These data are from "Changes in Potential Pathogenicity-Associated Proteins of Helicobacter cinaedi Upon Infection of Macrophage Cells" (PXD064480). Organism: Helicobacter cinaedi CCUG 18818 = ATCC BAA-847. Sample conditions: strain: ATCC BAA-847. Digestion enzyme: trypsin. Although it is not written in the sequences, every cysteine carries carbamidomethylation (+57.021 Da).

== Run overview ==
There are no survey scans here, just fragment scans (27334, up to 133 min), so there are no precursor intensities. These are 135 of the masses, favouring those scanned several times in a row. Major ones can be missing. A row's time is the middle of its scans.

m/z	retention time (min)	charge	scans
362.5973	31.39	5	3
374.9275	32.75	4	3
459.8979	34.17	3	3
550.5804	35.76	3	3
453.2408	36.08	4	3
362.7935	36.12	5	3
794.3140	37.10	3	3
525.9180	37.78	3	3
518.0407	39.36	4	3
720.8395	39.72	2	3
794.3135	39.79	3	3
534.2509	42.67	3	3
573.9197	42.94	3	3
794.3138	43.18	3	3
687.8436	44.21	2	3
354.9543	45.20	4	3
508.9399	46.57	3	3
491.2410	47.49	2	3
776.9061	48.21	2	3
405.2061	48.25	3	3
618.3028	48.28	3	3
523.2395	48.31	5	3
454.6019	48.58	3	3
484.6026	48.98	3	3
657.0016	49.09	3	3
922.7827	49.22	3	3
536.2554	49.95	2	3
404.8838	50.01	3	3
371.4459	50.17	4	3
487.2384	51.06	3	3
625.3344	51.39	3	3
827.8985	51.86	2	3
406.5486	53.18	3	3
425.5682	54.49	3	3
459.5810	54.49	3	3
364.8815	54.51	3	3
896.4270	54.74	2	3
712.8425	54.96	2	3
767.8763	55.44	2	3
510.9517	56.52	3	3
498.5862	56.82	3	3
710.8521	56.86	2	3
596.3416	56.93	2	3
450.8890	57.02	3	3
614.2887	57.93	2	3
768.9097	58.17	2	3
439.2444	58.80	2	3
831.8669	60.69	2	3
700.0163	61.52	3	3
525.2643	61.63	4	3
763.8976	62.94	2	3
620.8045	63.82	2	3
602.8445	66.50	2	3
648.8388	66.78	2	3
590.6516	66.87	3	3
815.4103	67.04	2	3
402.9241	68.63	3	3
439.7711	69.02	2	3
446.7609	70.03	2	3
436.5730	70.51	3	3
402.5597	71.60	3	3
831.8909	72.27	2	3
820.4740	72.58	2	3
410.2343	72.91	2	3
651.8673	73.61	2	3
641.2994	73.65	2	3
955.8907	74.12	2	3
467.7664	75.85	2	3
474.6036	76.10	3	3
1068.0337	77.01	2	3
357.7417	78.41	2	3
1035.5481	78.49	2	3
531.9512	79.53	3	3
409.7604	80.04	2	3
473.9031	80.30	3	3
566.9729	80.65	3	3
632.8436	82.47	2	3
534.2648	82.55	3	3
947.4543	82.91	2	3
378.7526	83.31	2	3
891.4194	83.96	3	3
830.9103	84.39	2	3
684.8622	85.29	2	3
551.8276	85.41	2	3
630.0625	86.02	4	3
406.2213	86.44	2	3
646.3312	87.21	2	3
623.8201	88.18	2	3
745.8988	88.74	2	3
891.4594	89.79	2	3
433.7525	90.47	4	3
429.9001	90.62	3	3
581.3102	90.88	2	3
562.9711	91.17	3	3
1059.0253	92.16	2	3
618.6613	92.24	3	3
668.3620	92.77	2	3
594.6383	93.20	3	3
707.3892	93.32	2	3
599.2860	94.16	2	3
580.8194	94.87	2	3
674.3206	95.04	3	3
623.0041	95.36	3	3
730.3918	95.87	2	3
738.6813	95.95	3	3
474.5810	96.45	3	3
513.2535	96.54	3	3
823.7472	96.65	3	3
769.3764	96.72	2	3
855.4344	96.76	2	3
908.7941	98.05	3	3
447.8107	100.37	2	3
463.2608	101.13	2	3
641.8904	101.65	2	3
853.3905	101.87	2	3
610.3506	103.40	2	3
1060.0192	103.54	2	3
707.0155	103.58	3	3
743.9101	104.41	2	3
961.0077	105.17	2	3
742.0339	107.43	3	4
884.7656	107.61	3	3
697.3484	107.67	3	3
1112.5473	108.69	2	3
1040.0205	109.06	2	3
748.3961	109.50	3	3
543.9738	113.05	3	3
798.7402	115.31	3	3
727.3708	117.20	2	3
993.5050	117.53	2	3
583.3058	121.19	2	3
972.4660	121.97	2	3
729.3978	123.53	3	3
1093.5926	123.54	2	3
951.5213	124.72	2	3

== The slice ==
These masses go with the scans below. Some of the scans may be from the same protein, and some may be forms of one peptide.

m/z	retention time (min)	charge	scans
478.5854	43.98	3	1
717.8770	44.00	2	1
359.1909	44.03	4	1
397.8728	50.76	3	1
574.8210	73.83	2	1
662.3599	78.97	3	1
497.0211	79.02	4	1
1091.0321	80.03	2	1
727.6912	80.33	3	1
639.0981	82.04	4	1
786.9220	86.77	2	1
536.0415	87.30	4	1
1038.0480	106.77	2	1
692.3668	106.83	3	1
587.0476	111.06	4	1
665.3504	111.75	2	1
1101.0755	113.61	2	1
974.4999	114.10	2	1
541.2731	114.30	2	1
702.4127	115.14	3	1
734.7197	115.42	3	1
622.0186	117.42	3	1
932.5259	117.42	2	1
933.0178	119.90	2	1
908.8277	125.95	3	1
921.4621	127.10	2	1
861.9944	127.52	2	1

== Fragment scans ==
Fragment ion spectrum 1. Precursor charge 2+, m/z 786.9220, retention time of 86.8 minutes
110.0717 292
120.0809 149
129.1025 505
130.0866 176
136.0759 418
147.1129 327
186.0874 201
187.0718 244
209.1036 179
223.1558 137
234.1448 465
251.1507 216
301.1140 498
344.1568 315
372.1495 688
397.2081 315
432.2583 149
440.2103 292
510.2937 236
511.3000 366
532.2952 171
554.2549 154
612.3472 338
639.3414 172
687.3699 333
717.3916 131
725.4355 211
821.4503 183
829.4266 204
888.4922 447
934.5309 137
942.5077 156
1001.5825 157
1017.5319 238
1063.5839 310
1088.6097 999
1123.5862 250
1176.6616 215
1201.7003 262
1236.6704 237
Explained peaks: 147.1129 is y1 +K; 511.3000 is y4 +HNI; 612.3472 is y5 +T; 725.4355 is y6 +L; 888.4922 is y7 +Y; 1001.5825 is y8 +I; 1088.6097 is y9 +S; 1201.7003 is y10 +I; 187.0718 is b2 +GE; 301.1140 is b3 +N; 372.1495 is b4 +A; 129.1025 is y1-18; 130.0866 is y1-17; 554.2549 is b6-18; 344.1568 is a4; 186.0874 is internal NA; 110.0717 is immonium H; 136.0759 is immonium Y
Peptide matches:
#1 GENAISIYLTHNIK	0.99
Protein: Type VI secretion protein, VC_A0114 family (HCBAA847_1601, A0AAI8QGN0)

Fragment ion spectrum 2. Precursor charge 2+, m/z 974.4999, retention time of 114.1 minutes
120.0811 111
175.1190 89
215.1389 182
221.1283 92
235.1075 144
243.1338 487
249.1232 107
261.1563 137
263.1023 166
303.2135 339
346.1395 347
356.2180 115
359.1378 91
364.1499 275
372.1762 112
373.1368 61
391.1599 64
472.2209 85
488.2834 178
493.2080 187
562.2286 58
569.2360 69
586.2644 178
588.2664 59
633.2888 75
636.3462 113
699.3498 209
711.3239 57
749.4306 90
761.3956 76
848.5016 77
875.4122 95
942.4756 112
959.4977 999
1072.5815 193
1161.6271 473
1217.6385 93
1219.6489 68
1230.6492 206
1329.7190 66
Explained peaks: 261.1563 is y2 +NK; 488.2834 is y4 +NI; 761.3956 is y6 +CI; 959.4977 is y8 +PT; 1072.5815 is y9 +I; 1219.6489 is y10 +F; 243.1338 is b2 +IE; 356.2180 is b3 +L; 875.4122 is b7; 942.4756 is y8-17; 711.3239 is b6-17; 215.1389 is a2; 359.1378 is internal PTC; 372.1762 is internal ELE; 373.1368 is internal EEN; 391.1599 is internal ENF; 472.2209 is internal IPTC; 586.2644 is internal PTCIN; 699.3498 is internal PTCINI; 120.0811 is immonium F
Peptide matches:
#1 IELEENFIPTCININK at M+1	0.99
Protein: Type VI secretion protein, VC_A0114 family (HCBAA847_1601, A0AAI8QGN0)

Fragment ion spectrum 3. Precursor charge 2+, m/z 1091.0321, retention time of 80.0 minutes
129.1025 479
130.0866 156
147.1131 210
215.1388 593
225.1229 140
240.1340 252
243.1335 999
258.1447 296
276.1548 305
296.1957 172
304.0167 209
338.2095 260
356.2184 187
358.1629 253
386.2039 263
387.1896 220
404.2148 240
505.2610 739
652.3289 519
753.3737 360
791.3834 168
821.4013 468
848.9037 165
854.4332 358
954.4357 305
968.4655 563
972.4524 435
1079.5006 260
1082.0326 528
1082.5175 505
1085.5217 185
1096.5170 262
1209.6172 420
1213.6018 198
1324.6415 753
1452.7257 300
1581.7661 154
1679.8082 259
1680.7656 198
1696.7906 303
Explained peaks: 147.1131 is y1 +K; 276.1548 is y2 +E; 404.2148 is y3 +Q; 505.2610 is y4 +T; 652.3289 is y5 +F; 753.3737 is y6 +T; 854.4332 is y7 +T; 968.4655 is y8 +N; 1096.5170 is y9 +Q; 1209.6172 is y10 +L; 1324.6415 is y11 +D; 1452.7257 is y12 +K; 1581.7661 is y13 +E; 791.3834 is y13(2+); 1696.7906 is y14 +D; 848.9037 is y14(2+); 243.1335 is b2 +EL; 356.2184 is b3 +L; 972.4524 is b8; 1085.5217 is b9 +L; 1213.6018 is b10 +Q; 129.1025 is y1-18; 130.0866 is y1-17; 258.1447 is y2-18; 386.2039 is y3-18; 387.1896 is y3-17; 1079.5006 is y9-17; 1679.8082 is y14-17; 225.1229 is b2-18; 338.2095 is b3-18; 954.4357 is b8-18; 215.1388 is a2; 1082.0326 is p-18(2+); 1082.5175 is p-17(2+); 358.1629 is internal LED
Peptide matches:
#1 ELLEDEKDLQNTTFTQEK	0.99
Protein: Type VI secretion protein, VC_A0114 family (HCBAA847_1601, A0AAI8QGN0)

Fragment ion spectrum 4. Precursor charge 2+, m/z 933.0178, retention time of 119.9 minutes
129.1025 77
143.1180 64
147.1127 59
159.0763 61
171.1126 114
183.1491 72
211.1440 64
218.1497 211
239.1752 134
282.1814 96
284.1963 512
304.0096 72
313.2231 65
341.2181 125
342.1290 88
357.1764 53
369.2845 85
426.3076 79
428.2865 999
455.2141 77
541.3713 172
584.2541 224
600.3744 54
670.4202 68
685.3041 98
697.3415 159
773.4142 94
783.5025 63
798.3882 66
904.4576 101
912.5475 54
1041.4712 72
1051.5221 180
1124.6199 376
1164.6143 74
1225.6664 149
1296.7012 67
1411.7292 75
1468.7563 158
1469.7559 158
Explained peaks: 147.1127 is y1 +K; 218.1497 is y2 +A; 428.2865 is y4 +PI; 541.3713 is y5 +I; 783.5025 is y7 +LE; 912.5475 is y8 +E; 1124.6199 is y10 +PD; 1225.6664 is y11 +T; 1296.7012 is y12 +A; 1411.7292 is y13 +N[Deamidated]; 1468.7563 is y14 +G; 171.1126 is b2 +LG; 284.1963 is b3 +I; 129.1025 is y1-18; 313.2231 is y3-18; 143.1180 is a2; 183.1491 is internal IP-28; 211.1440 is internal IP; 282.1814 is internal PIA; 341.2181 is internal GILG; 342.1290 is internal PDE; 357.1764 is internal LGN[Deamidated]A; 455.2141 is internal PDEL; 584.2541 is internal PDELE; 697.3415 is internal PDELEI; 1469.7559 is y14 13C
Peptide matches:
#1 LGILGN[Deamidated]ATPDELEIPIAK	0.99
Protein: Type VI secretion protein, VC_A0114 family (HCBAA847_1601, A0AAI8QGN0)

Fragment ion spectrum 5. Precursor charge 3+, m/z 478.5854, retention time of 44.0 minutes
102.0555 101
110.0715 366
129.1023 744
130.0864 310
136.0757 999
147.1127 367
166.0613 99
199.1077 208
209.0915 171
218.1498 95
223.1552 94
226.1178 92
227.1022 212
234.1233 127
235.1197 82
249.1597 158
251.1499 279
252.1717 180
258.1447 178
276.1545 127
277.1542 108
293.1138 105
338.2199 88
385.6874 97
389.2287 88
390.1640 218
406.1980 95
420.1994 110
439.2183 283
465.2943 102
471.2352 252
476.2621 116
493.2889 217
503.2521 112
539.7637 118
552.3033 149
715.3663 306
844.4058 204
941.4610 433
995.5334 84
Explained peaks: 147.1127 is y1 +K; 276.1545 is y2 +E; 439.2183 is y3 +Y; 552.3033 is y4 +L; 715.3663 is y5 +Y; 844.4058 is y6 +E; 941.4610 is y7 +P; 471.2352 is y7(2+); 539.7637 is y8(2+) +H; 493.2889 is b4; 995.5334 is b8; 129.1023 is y1-18; 130.0864 is y1-17; 258.1447 is y2-18; 226.1178 is b2-17; 338.2199 is b3-18; 476.2621 is b4-17; 465.2943 is a4; 199.1077 is internal PE-28; 209.0915 is internal PE-18; 223.1552 is internal LH-28; 227.1022 is internal PE; 235.1197 is internal HP; 249.1597 is internal YL-28; 251.1499 is internal LH; 277.1542 is internal YL; 293.1138 is internal EY; 390.1640 is internal PEY; 406.1980 is internal EYL; 503.2521 is internal PEYL; 102.0555 is immonium E; 110.0715 is immonium H; 136.0757 is immonium Y
Peptide matches:
#1 NKLHPEYLYEK	0.99
Protein: Type VI secretion protein, VC_A0114 family (HCBAA847_1601, A0AAI8QGN0)

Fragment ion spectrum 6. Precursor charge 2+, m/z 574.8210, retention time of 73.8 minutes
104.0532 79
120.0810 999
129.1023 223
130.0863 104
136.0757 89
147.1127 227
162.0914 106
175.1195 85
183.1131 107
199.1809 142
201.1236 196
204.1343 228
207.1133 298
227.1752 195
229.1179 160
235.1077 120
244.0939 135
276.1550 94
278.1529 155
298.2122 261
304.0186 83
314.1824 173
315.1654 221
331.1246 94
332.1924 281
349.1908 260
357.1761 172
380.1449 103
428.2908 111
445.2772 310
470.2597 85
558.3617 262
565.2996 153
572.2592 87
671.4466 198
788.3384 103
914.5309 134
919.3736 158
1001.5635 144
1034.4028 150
Explained peaks: 147.1127 is y1 +K; 204.1343 is y2 +G; 332.1924 is y3 +Q; 445.2772 is y4 +I; 558.3617 is y5 +L; 671.4466 is y6 +L; 914.5309 is y8 +NE; 1001.5635 is y9 +S; 235.1077 is b2 +FS; 129.1023 is y1-18; 130.0863 is y1-17; 314.1824 is y3-18; 315.1654 is y3-17; 207.1133 is a2; 199.1809 is internal LL-28; 227.1752 is internal LL; 244.0939 is internal NE; 331.1246 is internal SNE; 357.1761 is internal NEL; 470.2597 is internal NELL; 120.0810 is immonium F
Peptide matches:
#1 FSNELLIQGK	0.99
Protein: Type VI secretion protein, VC_A0114 family (HCBAA847_1601, A0AAI8QGN0)

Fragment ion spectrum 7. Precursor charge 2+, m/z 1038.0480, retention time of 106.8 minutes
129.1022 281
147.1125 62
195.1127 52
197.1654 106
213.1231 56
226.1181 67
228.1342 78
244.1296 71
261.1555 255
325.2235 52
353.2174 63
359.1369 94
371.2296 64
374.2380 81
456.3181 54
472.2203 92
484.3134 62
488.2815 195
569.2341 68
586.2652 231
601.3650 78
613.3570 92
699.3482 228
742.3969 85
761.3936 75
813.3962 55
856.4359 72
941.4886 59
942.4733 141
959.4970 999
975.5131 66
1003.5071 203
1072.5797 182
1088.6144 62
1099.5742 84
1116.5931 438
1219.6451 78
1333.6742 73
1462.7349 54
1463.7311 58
Explained peaks: 147.1125 is y1 +K; 261.1555 is y2 +N; 374.2380 is y3 +I; 488.2815 is y4 +N; 601.3650 is y5 +I; 761.3936 is y6 +C; 959.4970 is y8 +PT; 1072.5797 is y9 +I; 1219.6451 is y10 +F; 1462.7349 is y12 +EN; 371.2296 is b3 +KIE; 484.3134 is b4 +L; 613.3570 is b5 +E; 742.3969 is b6 +E; 856.4359 is b7 +N; 1003.5071 is b8 +F; 1116.5931 is b9 +I; 129.1022 is y1-18; 244.1296 is y2-17; 941.4886 is y8-18; 942.4733 is y8-17; 353.2174 is b3-18; 1099.5742 is b9-17; 456.3181 is a4; 975.5131 is a8; 228.1342 is internal IN; 359.1369 is internal PTC; 472.2203 is internal IPTC; 586.2652 is internal PTCIN; 699.3482 is internal PTCINI; 1463.7311 is y12 13C
Peptide matches:
#1 KIELEENFIPTCININK	0.99
Protein: Type VI secretion protein, VC_A0114 family (HCBAA847_1601, A0AAI8QGN0)

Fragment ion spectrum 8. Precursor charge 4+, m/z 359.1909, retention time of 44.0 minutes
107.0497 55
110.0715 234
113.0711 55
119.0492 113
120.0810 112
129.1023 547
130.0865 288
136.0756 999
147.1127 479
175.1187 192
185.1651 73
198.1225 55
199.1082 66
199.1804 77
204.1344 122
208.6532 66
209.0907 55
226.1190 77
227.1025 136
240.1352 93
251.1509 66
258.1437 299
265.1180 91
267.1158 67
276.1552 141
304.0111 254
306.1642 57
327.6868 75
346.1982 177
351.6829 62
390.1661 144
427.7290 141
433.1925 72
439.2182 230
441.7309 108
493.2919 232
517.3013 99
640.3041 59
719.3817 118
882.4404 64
The same neutral mass as scan 5, at another charge and at about the same time. Shared peaks include scan 5's b4, y1, y2 and y3.
Explained peaks: 147.1127 is y1 +K; 276.1552 is y2 +E; 439.2182 is y3 +Y; 493.2919 is b4; 719.3817 is b6 +PE; 882.4404 is b7 +Y; 441.7309 is b7(2+); 129.1023 is y1-18; 130.0865 is y1-17; 258.1437 is y2-18; 226.1190 is b2-17; 113.0711 is b2-18(2+); 351.6829 is b6-17(2+); 199.1082 is internal PE-28; 209.0907 is internal PE-18; 227.1025 is internal PE; 251.1509 is internal LH; 390.1661 is internal PEY; 110.0715 is immonium H; 136.0756 is immonium Y
Peptide matches:
#1 NKLHPEYLYEK	0.99
Protein: Type VI secretion protein, VC_A0114 family (HCBAA847_1601, A0AAI8QGN0)

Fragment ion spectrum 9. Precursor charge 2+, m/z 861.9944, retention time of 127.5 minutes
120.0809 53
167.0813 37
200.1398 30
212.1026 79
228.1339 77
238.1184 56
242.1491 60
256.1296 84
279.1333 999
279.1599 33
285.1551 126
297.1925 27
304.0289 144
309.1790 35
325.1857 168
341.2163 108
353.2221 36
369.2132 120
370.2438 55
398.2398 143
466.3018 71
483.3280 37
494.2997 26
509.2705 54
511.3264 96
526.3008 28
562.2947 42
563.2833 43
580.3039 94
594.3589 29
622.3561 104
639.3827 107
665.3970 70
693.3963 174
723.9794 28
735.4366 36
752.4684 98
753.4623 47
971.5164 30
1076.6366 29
Explained peaks: 279.1333 is y2 +PY; 971.5164 is y9; 285.1551 is b3 +GLN; 398.2398 is b4 +I; 511.3264 is b5 +I; 639.3827 is b6 +Q; 752.4684 is b7 +I; 1076.6366 is b10 +PNI; 494.2997 is b5-17; 622.3561 is b6-17; 735.4366 is b7-17; 370.2438 is a4; 483.3280 is a5; 200.1398 is internal LN-28; 212.1026 is internal PN; 228.1339 is internal LN; 238.1184 is internal PSA-18; 242.1491 is internal IQ; 256.1296 is internal PSA; 325.1857 is internal IPN; 341.2163 is internal LNI; 369.2132 is internal IPSA; 509.2705 is internal PNIPS; 580.3039 is internal PNIPSA
Peptide matches:
#1 GLNIIQIPNIPSAIPY	0.90
Protein: Type VI secretion protein, VC_A0114 family (HCBAA847_1601, A0AAI8QGN0)

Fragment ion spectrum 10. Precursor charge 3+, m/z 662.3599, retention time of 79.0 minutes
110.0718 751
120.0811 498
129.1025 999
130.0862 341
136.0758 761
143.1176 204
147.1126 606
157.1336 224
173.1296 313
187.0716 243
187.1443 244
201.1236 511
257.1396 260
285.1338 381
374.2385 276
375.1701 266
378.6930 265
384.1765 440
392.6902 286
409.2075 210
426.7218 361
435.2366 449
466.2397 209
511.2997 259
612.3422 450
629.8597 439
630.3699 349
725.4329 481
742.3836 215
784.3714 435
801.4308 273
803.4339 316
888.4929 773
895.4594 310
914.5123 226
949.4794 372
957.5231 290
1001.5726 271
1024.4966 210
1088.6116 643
Compared with scan 1, the neutral mass is about 412.23 Da heavier. Shared peaks include scan 1's y1, y4, y5, y6, y7, y8 and y9. Shifted by that mass: that scan's b4 to 784.3714 (b7 here).
Explained peaks: 147.1126 is y1 +K; 374.2385 is y3 +NI; 511.2997 is y4 +H; 612.3422 is y5 +T; 725.4329 is y6 +L; 888.4929 is y7 +Y; 1001.5726 is y8 +I; 1088.6116 is y9 +S; 285.1338 is b2 +HF; 784.3714 is b7; 392.6902 is b7(2+); 129.1025 is y1-18; 130.0862 is y1-17; 384.1765 is b7-17(2+); 257.1396 is a2; 173.1296 is internal IS-28; 187.0716 is internal GE; 201.1236 is internal IS; 466.2397 is internal LTHN; 110.0718 is immonium H; 120.0811 is immonium F; 136.0758 is immonium Y
Peptide matches:
#1 HFKGENAISIYLTHNIK	0.99
Protein: Type VI secretion protein, VC_A0114 family (HCBAA847_1601, A0AAI8QGN0)

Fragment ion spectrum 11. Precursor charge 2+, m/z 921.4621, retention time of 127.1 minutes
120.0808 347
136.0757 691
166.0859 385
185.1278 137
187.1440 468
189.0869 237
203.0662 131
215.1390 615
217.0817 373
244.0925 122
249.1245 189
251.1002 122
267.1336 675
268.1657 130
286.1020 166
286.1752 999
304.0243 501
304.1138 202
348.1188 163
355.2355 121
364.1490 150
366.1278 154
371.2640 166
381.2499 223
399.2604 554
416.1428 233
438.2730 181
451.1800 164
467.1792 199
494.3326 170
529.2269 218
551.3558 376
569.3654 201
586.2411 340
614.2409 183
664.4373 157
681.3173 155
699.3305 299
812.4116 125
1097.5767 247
Explained peaks: -
Peptide matches: none found

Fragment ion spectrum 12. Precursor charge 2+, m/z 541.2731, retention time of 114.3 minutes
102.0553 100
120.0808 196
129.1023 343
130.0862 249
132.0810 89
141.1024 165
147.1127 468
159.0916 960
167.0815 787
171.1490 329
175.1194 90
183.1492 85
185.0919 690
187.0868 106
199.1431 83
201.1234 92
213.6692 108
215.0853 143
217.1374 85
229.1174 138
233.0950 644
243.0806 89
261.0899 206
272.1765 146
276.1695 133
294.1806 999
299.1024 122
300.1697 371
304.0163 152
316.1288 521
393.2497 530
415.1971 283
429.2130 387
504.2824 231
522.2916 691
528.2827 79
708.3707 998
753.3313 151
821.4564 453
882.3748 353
Explained peaks: 147.1127 is y1 +K; 294.1806 is y2 +F; 393.2497 is y3 +V; 522.2916 is y4 +E; 708.3707 is y5 +W; 821.4564 is y6 +L; 261.0899 is b2 +EM; 129.1023 is y1-18; 130.0862 is y1-17; 276.1695 is y2-18; 504.2824 is y4-18; 243.0806 is b2-18; 102.0553 is a1; 233.0950 is a2; 201.1234 is internal EV-28; 229.1174 is internal EV; 272.1765 is internal LW-28; 300.1697 is internal LW; 316.1288 is internal WE; 415.1971 is internal WEV; 429.2130 is internal LWE; 528.2827 is internal LWEV; 120.0808 is immonium F; 159.0916 is immonium W
Peptide matches:
#1 EMLWEVFK	0.99
Protein: Type VI secretion protein, VC_A0114 family (HCBAA847_1601, A0AAI8QGN0)

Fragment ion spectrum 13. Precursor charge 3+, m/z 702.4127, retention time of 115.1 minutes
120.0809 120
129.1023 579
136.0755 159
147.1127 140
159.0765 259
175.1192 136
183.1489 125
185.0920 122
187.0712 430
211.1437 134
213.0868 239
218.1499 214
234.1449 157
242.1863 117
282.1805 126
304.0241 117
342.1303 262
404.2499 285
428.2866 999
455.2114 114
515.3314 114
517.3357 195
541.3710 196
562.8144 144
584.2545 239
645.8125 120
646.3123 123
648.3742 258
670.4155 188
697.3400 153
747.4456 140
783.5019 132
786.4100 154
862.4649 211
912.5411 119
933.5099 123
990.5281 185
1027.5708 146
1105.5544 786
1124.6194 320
Compared with scan 4, this peptide measures about 240.20 Da heavier. Recurring here: that scan's y1, y2, y4, y5, y7, y8 and y10.
Explained peaks: 147.1127 is y1 +K; 218.1499 is y2 +A; 428.2866 is y4 +PI; 541.3710 is y5 +I; 670.4155 is y6 +E; 783.5019 is y7 +L; 912.5411 is y8 +E; 1027.5708 is y9 +D; 1124.6194 is y10 +P; 562.8144 is y10(2+); 242.1863 is b2 +LK; 129.1023 is y1-18; 282.1805 is internal PIA; 342.1303 is internal PDE; 455.2114 is internal PDEL; 584.2545 is internal PDELE; 697.3400 is internal PDELEI
Peptide matches:
#1 LKLGILGNATPDELEIPIAK	0.99
Protein: Type VI secretion protein, VC_A0114 family (HCBAA847_1601, A0AAI8QGN0)

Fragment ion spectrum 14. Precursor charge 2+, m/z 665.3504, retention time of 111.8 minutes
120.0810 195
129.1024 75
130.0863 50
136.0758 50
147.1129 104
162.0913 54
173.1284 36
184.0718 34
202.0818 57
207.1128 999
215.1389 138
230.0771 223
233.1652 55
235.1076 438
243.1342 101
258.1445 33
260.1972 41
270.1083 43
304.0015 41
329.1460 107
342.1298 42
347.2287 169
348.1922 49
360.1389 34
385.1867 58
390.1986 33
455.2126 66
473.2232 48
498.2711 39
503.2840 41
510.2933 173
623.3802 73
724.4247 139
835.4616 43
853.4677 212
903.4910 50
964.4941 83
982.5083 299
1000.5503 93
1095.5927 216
Explained peaks: 147.1129 is y1 +K; 260.1972 is y2 +I; 347.2287 is y3 +S; 510.2933 is y4 +Y; 623.3802 is y5 +L; 724.4247 is y6 +T; 853.4677 is y7 +E; 982.5083 is y8 +E; 1095.5927 is y9 +L; 235.1076 is b2 +SF; 348.1922 is b3 +L; 129.1024 is y1-18; 130.0863 is y1-17; 835.4616 is y7-18; 964.4941 is y8-18; 207.1128 is a2; 215.1389 is internal TL; 243.1342 is internal LE; 342.1298 is internal EET-18; 360.1389 is internal EET; 473.2232 is internal LEET; 120.0810 is immonium F; 136.0758 is immonium Y
Peptide matches:
#1 SFLEETLYSIK	0.99
Protein: Type VI secretion protein, VC_A0114 family (HCBAA847_1601, A0AAI8QGN0)

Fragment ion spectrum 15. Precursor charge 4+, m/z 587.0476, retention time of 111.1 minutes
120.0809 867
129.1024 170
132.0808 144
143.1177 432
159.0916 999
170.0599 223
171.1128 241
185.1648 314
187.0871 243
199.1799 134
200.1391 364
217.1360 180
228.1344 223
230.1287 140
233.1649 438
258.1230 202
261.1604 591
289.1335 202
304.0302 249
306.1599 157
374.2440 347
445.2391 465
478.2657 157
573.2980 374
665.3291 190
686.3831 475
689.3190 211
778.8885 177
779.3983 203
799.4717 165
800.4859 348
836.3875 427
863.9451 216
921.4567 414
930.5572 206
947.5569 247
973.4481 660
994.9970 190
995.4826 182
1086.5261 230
Explained peaks: 689.3190 is y5; 836.3875 is y6 +F; 973.4481 is y7 +H; 1086.5261 is y8 +I; 665.3291 is y10(2+) +DK; 778.8885 is y12(2+) +NI; 863.9451 is y14(2+) +GL; 921.4567 is y15(2+) +N[Deamidated]; 994.9970 is y16(2+) +F; 171.1128 is b2 +VA; 143.1177 is a2; 200.1391 is internal LN-28; 228.1344 is internal LN; 230.1287 is internal AW-28; 258.1230 is internal AW; 120.0809 is immonium F; 159.0916 is immonium W
Peptide matches:
#1 VAWFN[Deamidated]GLNIDKIHFEQQER	0.90
Protein: Type VI secretion protein, VC_A0114 family (HCBAA847_1601, A0AAI8QGN0)

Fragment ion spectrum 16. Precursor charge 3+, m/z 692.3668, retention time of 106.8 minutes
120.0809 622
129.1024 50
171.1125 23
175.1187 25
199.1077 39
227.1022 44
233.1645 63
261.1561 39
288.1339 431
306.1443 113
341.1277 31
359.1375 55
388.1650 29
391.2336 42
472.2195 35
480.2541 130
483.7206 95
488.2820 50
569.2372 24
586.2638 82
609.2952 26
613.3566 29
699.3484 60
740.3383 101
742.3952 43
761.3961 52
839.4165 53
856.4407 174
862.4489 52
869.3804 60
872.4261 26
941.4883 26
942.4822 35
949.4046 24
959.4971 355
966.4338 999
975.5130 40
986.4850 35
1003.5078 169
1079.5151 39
Same neutral mass as scan 7, at another charge and at about the same time. Recurring here: that scan's b5, b6, b7, b8, y2, y4, y6 and y8.
Explained peaks: 261.1561 is y2 +NK; 488.2820 is y4 +NI; 761.3961 is y6 +CI; 862.4489 is y7 +T; 959.4971 is y8 +P; 480.2541 is y8(2+); 613.3566 is b5; 742.3952 is b6 +E; 856.4407 is b7 +N; 1003.5078 is b8 +F; 129.1024 is y1-18; 941.4883 is y8-18; 839.4165 is b7-17; 986.4850 is b8-17; 975.5130 is a8; 171.1125 is internal PT-28; 199.1077 is internal PT; 341.1277 is internal PTC-18; 359.1375 is internal PTC; 388.1650 is internal CIN; 472.2195 is internal IPTC; 586.2638 is internal PTCIN; 699.3484 is internal PTCINI; 120.0809 is immonium F
Peptide matches:
#1 KIELEENFIPTCININK	0.99
Protein: Type VI secretion protein, VC_A0114 family (HCBAA847_1601, A0AAI8QGN0)

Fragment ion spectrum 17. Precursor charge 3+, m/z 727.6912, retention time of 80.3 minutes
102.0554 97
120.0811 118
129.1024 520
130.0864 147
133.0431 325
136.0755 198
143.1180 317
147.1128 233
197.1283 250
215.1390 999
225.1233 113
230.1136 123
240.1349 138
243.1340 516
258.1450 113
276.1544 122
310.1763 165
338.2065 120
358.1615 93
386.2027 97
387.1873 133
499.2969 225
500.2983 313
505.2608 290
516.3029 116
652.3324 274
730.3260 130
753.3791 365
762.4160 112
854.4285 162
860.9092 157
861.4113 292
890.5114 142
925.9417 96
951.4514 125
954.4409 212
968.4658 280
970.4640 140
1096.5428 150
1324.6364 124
The same neutral mass as scan 3, in a different charge state and at about the same time. The peaks in common include scan 3's y1, y2, y4, y5, y6, y7, y8 and y11.
Explained peaks: 147.1128 is y1 +K; 276.1544 is y2 +E; 505.2608 is y4 +TQ; 652.3324 is y5 +F; 753.3791 is y6 +T; 854.4285 is y7 +T; 968.4658 is y8 +N; 1096.5428 is y9 +Q; 1324.6364 is y11 +DL; 243.1340 is b2 +EL; 129.1024 is y1-18; 130.0864 is y1-17; 258.1450 is y2-18; 386.2027 is y3-18; 387.1873 is y3-17; 951.4514 is y8-17; 225.1233 is b2-18; 338.2065 is b3-18; 954.4409 is b8-18; 102.0554 is a1; 215.1390 is a2; 230.1136 is internal TQ; 358.1615 is internal LED; 120.0811 is immonium F
Peptide matches:
#1 ELLEDEKDLQNTTFTQEK	0.99
Protein: Type VI secretion protein, VC_A0114 family (HCBAA847_1601, A0AAI8QGN0)

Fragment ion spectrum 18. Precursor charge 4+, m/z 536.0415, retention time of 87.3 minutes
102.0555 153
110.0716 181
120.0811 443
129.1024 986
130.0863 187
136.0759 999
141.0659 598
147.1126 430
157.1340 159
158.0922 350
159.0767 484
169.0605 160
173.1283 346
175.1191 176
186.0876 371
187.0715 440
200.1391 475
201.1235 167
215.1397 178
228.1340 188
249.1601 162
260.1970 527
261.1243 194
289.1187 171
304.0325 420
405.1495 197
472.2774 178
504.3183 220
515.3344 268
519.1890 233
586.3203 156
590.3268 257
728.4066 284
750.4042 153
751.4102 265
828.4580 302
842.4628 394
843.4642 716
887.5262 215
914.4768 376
Explained peaks: 147.1126 is y1 +K; 260.1970 is y2 +I; 472.2774 is y4 +PD; 586.3203 is y5 +N; 590.3268 is y10(2+); 728.4066 is y12(2+) +YL; 828.4580 is y14(2+) +SI; 187.0715 is b2 +GE; 129.1024 is y1-18; 130.0863 is y1-17; 169.0605 is b2-18; 159.0767 is a2; 102.0555 is immonium E; 110.0716 is immonium H; 136.0759 is immonium Y
Peptide matches:
#1 GENAISIYLTHNIKNPDIK at M+1	0.90
Protein: Type VI secretion protein, VC_A0114 family (HCBAA847_1601, A0AAI8QGN0)

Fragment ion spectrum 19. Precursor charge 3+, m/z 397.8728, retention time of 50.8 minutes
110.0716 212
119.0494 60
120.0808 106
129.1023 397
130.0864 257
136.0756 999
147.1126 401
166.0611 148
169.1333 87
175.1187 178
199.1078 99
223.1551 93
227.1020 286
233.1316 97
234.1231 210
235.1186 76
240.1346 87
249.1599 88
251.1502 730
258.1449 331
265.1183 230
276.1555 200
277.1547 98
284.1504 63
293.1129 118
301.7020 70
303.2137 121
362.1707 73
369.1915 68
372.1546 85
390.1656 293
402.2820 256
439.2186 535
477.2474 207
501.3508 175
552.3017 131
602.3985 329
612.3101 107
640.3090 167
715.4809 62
Relative to scan 5, this peptide measures about 242.14 Da lighter. Recurring here: that scan's y1, y2, y3 and y4. Shifted by that mass: scan 5's b4 to 251.1502 (b2 here).
Explained peaks: 147.1126 is y1 +K; 276.1555 is y2 +E; 439.2186 is y3 +Y; 552.3017 is y4 +L; 251.1502 is b2 +LH; 477.2474 is b4 +PE; 640.3090 is b5 +Y; 129.1023 is y1-18; 130.0864 is y1-17; 258.1449 is y2-18; 223.1551 is a2; 612.3101 is a5; 199.1078 is internal PE-28; 227.1020 is internal PE; 235.1186 is internal HP; 249.1599 is internal YL-28; 265.1183 is internal EY-28; 277.1547 is internal YL; 293.1129 is internal EY; 372.1546 is internal PEY-18; 390.1656 is internal PEY; 110.0716 is immonium H; 136.0756 is immonium Y
Peptide matches:
#1 LHPEYLYEK	0.99
Protein: Type VI secretion protein, VC_A0114 family (HCBAA847_1601, A0AAI8QGN0)
Further peaks fit a co-eluting peptide: M[Oxidation]LDTITVVKR (3+), giving 175.1187 is y1; 303.2137 is y2; 402.2820 is y3; 501.3508 is y4; 602.3985 is y5; 715.4809 is y6

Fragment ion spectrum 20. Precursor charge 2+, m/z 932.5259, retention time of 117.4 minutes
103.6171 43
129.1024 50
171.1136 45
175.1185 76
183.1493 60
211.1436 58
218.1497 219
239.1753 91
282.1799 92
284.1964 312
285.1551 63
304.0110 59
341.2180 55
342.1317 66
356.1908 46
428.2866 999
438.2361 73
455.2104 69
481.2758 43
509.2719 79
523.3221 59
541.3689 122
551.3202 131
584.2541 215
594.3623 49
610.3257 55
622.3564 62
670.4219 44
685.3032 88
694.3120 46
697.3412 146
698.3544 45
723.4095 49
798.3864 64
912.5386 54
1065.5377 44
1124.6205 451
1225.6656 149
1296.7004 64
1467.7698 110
Against scan 4, the neutral mass is about 0.98 Da lighter. Shared peaks include that scan's b3, y2, y4, y5, y8, y10, y11 and y12. Shifted by that mass: that scan's y14 to 1467.7698.
Explained peaks: 218.1497 is y2 +AK; 428.2866 is y4 +PI; 541.3689 is y5 +I; 912.5386 is y8 +ELE; 1124.6205 is y10 +PD; 1225.6656 is y11 +T; 1296.7004 is y12 +A; 1467.7698 is y14 +GN; 171.1136 is b2 +LG; 284.1964 is b3 +I; 129.1024 is y1-18; 551.3202 is b6-17; 622.3564 is b7-17; 723.4095 is b8-17; 183.1493 is internal IP-28; 211.1436 is internal IP; 282.1799 is internal PIA; 285.1551 is internal LGN; 341.2180 is internal GILG; 342.1317 is internal PDE; 356.1908 is internal LGNA; 455.2104 is internal PDEL; 584.2541 is internal PDELE; 697.3412 is internal PDELEI
Peptide matches:
#1 LGILGNATPDELEIPIAK	0.99
Protein: Type VI secretion protein, VC_A0114 family (HCBAA847_1601, A0AAI8QGN0)

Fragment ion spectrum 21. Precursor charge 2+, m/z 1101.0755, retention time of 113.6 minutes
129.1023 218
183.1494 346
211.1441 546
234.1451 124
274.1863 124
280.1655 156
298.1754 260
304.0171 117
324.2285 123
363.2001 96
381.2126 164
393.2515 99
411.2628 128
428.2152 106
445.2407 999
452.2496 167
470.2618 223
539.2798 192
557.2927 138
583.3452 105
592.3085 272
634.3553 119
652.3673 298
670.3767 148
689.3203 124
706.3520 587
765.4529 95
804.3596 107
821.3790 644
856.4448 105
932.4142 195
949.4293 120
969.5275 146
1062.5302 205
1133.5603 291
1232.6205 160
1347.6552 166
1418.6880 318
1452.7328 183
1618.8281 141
Explained peaks: 234.1451 is y2 +SK; 445.2407 is y4 +PN; 592.3085 is y5 +F; 706.3520 is y6 +N; 821.3790 is y7 +N[Deamidated]; 949.4293 is y8 +Q; 1062.5302 is y9 +L; 1133.5603 is y10 +A; 1232.6205 is y11 +V; 1347.6552 is y12 +D; 1418.6880 is y13 +A; 211.1441 is b2 +IP; 324.2285 is b3 +L; 411.2628 is b4 +S; 583.3452 is b6 +TA; 670.3767 is b7 +S; 969.5275 is b10 +IAD; 129.1023 is y1-18; 428.2152 is y4-17; 689.3203 is y6-17; 804.3596 is y7-17; 932.4142 is y8-17; 393.2515 is b4-18; 652.3673 is b7-18; 765.4529 is b8-18; 183.1494 is a2; 280.1655 is internal PLS-18; 298.1754 is internal PLS; 470.2618 is internal PLSTA; 557.2927 is internal PLSTAS
Peptide matches:
#1 IPLSTASIADVALQN[Deamidated]NFPNSK	0.90
#2 IPLSTASIADVALQNN[Deamidated]FPNSK	0.10
Protein: Type VI secretion protein, VC_A0114 family (HCBAA847_1601, A0AAI8QGN0)

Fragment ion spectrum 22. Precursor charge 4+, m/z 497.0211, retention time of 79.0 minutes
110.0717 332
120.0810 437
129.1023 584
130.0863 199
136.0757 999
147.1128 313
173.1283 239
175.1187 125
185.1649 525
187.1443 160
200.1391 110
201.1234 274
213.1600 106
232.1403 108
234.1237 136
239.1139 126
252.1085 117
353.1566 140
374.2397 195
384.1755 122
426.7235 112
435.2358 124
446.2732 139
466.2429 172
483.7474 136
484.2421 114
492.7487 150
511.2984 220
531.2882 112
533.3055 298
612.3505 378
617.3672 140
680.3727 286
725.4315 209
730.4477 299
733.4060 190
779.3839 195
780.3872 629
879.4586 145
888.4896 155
The same neutral mass as scan 10, in a different charge state and at about the same time. The peaks in common include that scan's y1, y3, y4, y5, y6 and y7.
Explained peaks: 147.1128 is y1 +K; 374.2397 is y3 +NI; 511.2984 is y4 +H; 612.3505 is y5 +T; 725.4315 is y6 +L; 888.4896 is y7 +Y; 492.7487 is b9(2+); 129.1023 is y1-18; 130.0863 is y1-17; 384.1755 is b7-17(2+); 483.7474 is b9-18(2+); 173.1283 is internal IS-28; 201.1234 is internal IS; 239.1139 is internal TH; 252.1085 is internal HN; 353.1566 is internal THN; 466.2429 is internal LTHN; 110.0717 is immonium H; 120.0810 is immonium F; 136.0757 is immonium Y
Peptide matches:
#1 HFKGENAISIYLTHNIK	0.90
Protein: Type VI secretion protein, VC_A0114 family (HCBAA847_1601, A0AAI8QGN0)

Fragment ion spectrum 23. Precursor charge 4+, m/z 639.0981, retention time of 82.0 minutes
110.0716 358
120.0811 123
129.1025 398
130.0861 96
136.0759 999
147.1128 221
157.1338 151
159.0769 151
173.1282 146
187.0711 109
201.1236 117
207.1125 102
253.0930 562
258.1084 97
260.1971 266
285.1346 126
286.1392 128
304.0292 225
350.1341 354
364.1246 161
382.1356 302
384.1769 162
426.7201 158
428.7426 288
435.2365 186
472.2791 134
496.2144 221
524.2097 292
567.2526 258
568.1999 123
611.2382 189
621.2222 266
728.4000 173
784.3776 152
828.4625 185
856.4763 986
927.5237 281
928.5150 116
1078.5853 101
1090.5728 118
Explained peaks: 147.1128 is y1 +K; 260.1971 is y2 +I; 472.2791 is y4 +PD; 1078.5853 is y9; 728.4000 is y12(2+) +YLT; 828.4625 is y14(2+) +SI; 285.1346 is b2 +HF; 784.3776 is b7; 129.1025 is y1-18; 130.0861 is y1-17; 384.1769 is b7-17(2+); 110.0716 is immonium H; 120.0811 is immonium F; 136.0759 is immonium Y
Peptide matches:
#1 HFKGENAISIYLTHNIKNPDIK at M+1	0.90
Protein: Type VI secretion protein, VC_A0114 family (HCBAA847_1601, A0AAI8QGN0)

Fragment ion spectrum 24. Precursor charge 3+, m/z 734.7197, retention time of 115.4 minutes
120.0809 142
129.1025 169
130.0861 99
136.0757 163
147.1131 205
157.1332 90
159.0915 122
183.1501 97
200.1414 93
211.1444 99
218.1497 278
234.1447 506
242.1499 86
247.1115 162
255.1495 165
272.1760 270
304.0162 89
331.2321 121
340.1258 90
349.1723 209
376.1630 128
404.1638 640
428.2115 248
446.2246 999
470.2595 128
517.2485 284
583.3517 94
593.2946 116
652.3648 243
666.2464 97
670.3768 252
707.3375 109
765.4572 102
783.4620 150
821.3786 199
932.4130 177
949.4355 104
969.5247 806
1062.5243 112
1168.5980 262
Explained peaks: 147.1131 is y1 +K; 234.1447 is y2 +S; 349.1723 is y3 +N[Deamidated]; 446.2246 is y4 +P; 593.2946 is y5 +F; 707.3375 is y6 +N; 821.3786 is y7 +N; 949.4355 is y8 +Q; 1062.5243 is y9 +L; 211.1444 is b2 +IP; 583.3517 is b6; 670.3768 is b7 +S; 783.4620 is b8 +I; 969.5247 is b10 +AD; 129.1025 is y1-18; 130.0861 is y1-17; 428.2115 is y4-18; 932.4130 is y8-17; 652.3648 is b7-18; 765.4572 is b8-18; 183.1501 is a2; 242.1499 is internal LQ; 376.1630 is internal NNF; 470.2595 is internal PLSTA; 120.0809 is immonium F
Peptide matches:
#1 IPLSTASIADVALQNNFPN[Deamidated]SK at M+1	0.85
#2 anything else	0.15
Protein: Type VI secretion protein, VC_A0114 family (HCBAA847_1601, A0AAI8QGN0)

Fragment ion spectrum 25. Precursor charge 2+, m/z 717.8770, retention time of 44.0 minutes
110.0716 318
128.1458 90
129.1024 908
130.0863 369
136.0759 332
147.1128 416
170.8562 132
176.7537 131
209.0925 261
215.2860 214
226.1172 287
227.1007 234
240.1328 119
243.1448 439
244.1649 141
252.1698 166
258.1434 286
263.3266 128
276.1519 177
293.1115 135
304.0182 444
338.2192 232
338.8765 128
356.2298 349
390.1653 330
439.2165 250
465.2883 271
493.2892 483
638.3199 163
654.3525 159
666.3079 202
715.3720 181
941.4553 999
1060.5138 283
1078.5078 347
Explained peaks: 147.1128 is y1 +K; 276.1519 is y2 +E; 439.2165 is y3 +Y; 715.3720 is y5 +YL; 941.4553 is y7 +PE; 1078.5078 is y8 +H; 243.1448 is b2 +NK; 356.2298 is b3 +L; 493.2892 is b4 +H; 129.1024 is y1-18; 130.0863 is y1-17; 258.1434 is y2-18; 1060.5138 is y8-18; 226.1172 is b2-17; 338.2192 is b3-18; 209.0925 is internal PE-18; 227.1007 is internal PE; 293.1115 is internal EY; 390.1653 is internal PEY; 666.3079 is internal PEYLY; 110.0716 is immonium H; 136.0759 is immonium Y
Peptide matches:
#1 NKLHPEYLYEK at M+1	0.99
Protein: Type VI secretion protein, VC_A0114 family (HCBAA847_1601, A0AAI8QGN0)

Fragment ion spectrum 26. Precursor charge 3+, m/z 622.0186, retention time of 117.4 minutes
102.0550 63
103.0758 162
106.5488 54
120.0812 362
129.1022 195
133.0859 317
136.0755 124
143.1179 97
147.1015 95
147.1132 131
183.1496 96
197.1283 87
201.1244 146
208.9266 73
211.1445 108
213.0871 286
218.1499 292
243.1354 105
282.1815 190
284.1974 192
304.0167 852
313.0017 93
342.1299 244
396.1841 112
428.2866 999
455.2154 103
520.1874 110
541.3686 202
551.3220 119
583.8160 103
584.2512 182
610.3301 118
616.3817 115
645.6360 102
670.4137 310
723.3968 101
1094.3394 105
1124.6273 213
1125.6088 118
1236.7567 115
The same neutral mass as scan 20, at another charge and at about the same time. The peaks in common include that scan's b3, y2, y4, y5 and y10.
Explained peaks: 147.1132 is y1 +K; 218.1499 is y2 +A; 428.2866 is y4 +PI; 541.3686 is y5 +I; 670.4137 is y6 +E; 1124.6273 is y10; 284.1974 is b3 +LGI; 129.1022 is y1-18; 201.1244 is y2-17; 551.3220 is b6-17; 723.3968 is b8-17; 143.1179 is a2; 282.1815 is internal PIA; 342.1299 is internal PDE; 455.2154 is internal PDEL; 102.0550 is immonium E
Peptide matches:
#1 LGILGNATPDELEIPIAK	0.90
Protein: Type VI secretion protein, VC_A0114 family (HCBAA847_1601, A0AAI8QGN0)

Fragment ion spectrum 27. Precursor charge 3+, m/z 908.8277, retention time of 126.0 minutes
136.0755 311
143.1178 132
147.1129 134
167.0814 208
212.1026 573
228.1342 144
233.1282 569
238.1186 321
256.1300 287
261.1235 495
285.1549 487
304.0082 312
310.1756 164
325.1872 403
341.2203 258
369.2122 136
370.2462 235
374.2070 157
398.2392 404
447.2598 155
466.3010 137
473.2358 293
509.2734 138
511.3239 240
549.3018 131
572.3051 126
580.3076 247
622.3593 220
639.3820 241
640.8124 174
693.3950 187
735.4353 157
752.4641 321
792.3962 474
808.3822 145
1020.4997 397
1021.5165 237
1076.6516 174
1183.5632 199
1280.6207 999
Relative to scan 9, the neutral mass is about 1001.49 Da heavier. The peaks in common include scan 9's b3, b4, b5, b6, b7 and b10. Shifted by that mass: scan 9's y2 to 1280.6207 (y10 here).
Explained peaks: 147.1129 is y1 +K; 310.1756 is y2 +Y; 473.2358 is y3 +Y; 572.3051 is y4 +V; 792.3962 is y6 +GY; 1020.4997 is y8 +LN[Deamidated]; 1183.5632 is y9 +Y; 1280.6207 is y10 +P; 640.8124 is y10(2+); 285.1549 is b3 +GLN; 398.2392 is b4 +I; 511.3239 is b5 +I; 639.3820 is b6 +Q; 752.4641 is b7 +I; 1076.6516 is b10 +PNI; 622.3593 is b6-17; 735.4353 is b7-17; 143.1178 is a2; 370.2462 is a4; 212.1026 is internal PN; 228.1342 is internal LN; 233.1282 is internal PY-28; 238.1186 is internal PSA-18; 256.1300 is internal PSA; 261.1235 is internal PY; 325.1872 is internal IPN; 341.2203 is internal LNI; 369.2122 is internal IPSA; 374.2070 is internal IPY; 509.2734 is internal PNIPS; 580.3076 is internal PNIPSA; 136.0755 is immonium Y
Peptide matches:
#1 GLNIIQIPNIPSAIPYLN[Deamidated]GYVYYK	0.98
Protein: Type VI secretion protein, VC_A0114 family (HCBAA847_1601, A0AAI8QGN0)

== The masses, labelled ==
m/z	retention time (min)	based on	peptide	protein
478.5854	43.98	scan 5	NKLHPEYLYEK	Type VI secretion protein, VC_A0114 family (A0AAI8QGN0)
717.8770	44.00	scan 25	NKLHPEYLYEK at M+1	Type VI secretion protein, VC_A0114 family (A0AAI8QGN0)
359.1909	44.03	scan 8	NKLHPEYLYEK	Type VI secretion protein, VC_A0114 family (A0AAI8QGN0)
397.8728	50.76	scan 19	LHPEYLYEK	Type VI secretion protein, VC_A0114 family (A0AAI8QGN0)
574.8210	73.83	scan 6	FSNELLIQGK	Type VI secretion protein, VC_A0114 family (A0AAI8QGN0)
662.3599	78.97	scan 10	HFKGENAISIYLTHNIK	Type VI secretion protein, VC_A0114 family (A0AAI8QGN0)
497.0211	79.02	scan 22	HFKGENAISIYLTHNIK	Type VI secretion protein, VC_A0114 family (A0AAI8QGN0)
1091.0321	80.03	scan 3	ELLEDEKDLQNTTFTQEK	Type VI secretion protein, VC_A0114 family (A0AAI8QGN0)
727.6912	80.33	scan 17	ELLEDEKDLQNTTFTQEK	Type VI secretion protein, VC_A0114 family (A0AAI8QGN0)
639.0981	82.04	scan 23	HFKGENAISIYLTHNIKNPDIK at M+1	Type VI secretion protein, VC_A0114 family (A0AAI8QGN0)
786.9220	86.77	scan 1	GENAISIYLTHNIK	Type VI secretion protein, VC_A0114 family (A0AAI8QGN0)
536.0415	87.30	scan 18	GENAISIYLTHNIKNPDIK at M+1	Type VI secretion protein, VC_A0114 family (A0AAI8QGN0)
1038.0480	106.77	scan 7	KIELEENFIPTCININK	Type VI secretion protein, VC_A0114 family (A0AAI8QGN0)
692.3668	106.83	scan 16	KIELEENFIPTCININK	Type VI secretion protein, VC_A0114 family (A0AAI8QGN0)
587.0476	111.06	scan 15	VAWFN[Deamidated]GLNIDKIHFEQQER	Type VI secretion protein, VC_A0114 family (A0AAI8QGN0)
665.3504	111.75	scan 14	SFLEETLYSIK	Type VI secretion protein, VC_A0114 family (A0AAI8QGN0)
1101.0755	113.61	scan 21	IPLSTASIADVALQN[Deamidated]NFPNSK (site uncertain)	Type VI secretion protein, VC_A0114 family (A0AAI8QGN0)
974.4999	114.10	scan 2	IELEENFIPTCININK at M+1	Type VI secretion protein, VC_A0114 family (A0AAI8QGN0)
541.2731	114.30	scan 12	EMLWEVFK	Type VI secretion protein, VC_A0114 family (A0AAI8QGN0)
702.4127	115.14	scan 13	LKLGILGNATPDELEIPIAK	Type VI secretion protein, VC_A0114 family (A0AAI8QGN0)
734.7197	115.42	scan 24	IPLSTASIADVALQNNFPN[Deamidated]SK at M+1	Type VI secretion protein, VC_A0114 family (A0AAI8QGN0)
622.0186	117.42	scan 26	LGILGNATPDELEIPIAK	Type VI secretion protein, VC_A0114 family (A0AAI8QGN0)
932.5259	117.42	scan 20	LGILGNATPDELEIPIAK	Type VI secretion protein, VC_A0114 family (A0AAI8QGN0)
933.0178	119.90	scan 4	LGILGN[Deamidated]ATPDELEIPIAK	Type VI secretion protein, VC_A0114 family (A0AAI8QGN0)
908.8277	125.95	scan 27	GLNIIQIPNIPSAIPYLN[Deamidated]GYVYYK	Type VI secretion protein, VC_A0114 family (A0AAI8QGN0)
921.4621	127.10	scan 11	no label	-
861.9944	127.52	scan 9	GLNIIQIPNIPSAIPY	Type VI secretion protein, VC_A0114 family (A0AAI8QGN0)

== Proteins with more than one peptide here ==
- Scans 1, 2, 3, 4, 5, 6, 7, 8, 9, 10, 12, 13, 14, 15, 16, 17, 18, 19, 20, 21, 22, 23, 24, 25, 26 and 27: 18 peptides of Type VI secretion protein, VC_A0114 family (HCBAA847_1601, A0AAI8QGN0). These scans cover residues 7-25, 50-59, 103-123, 147-164, 174-193, 202-218, 224-234, 238-245, 279-289, 407-430 and 440-461 of its 466 residues.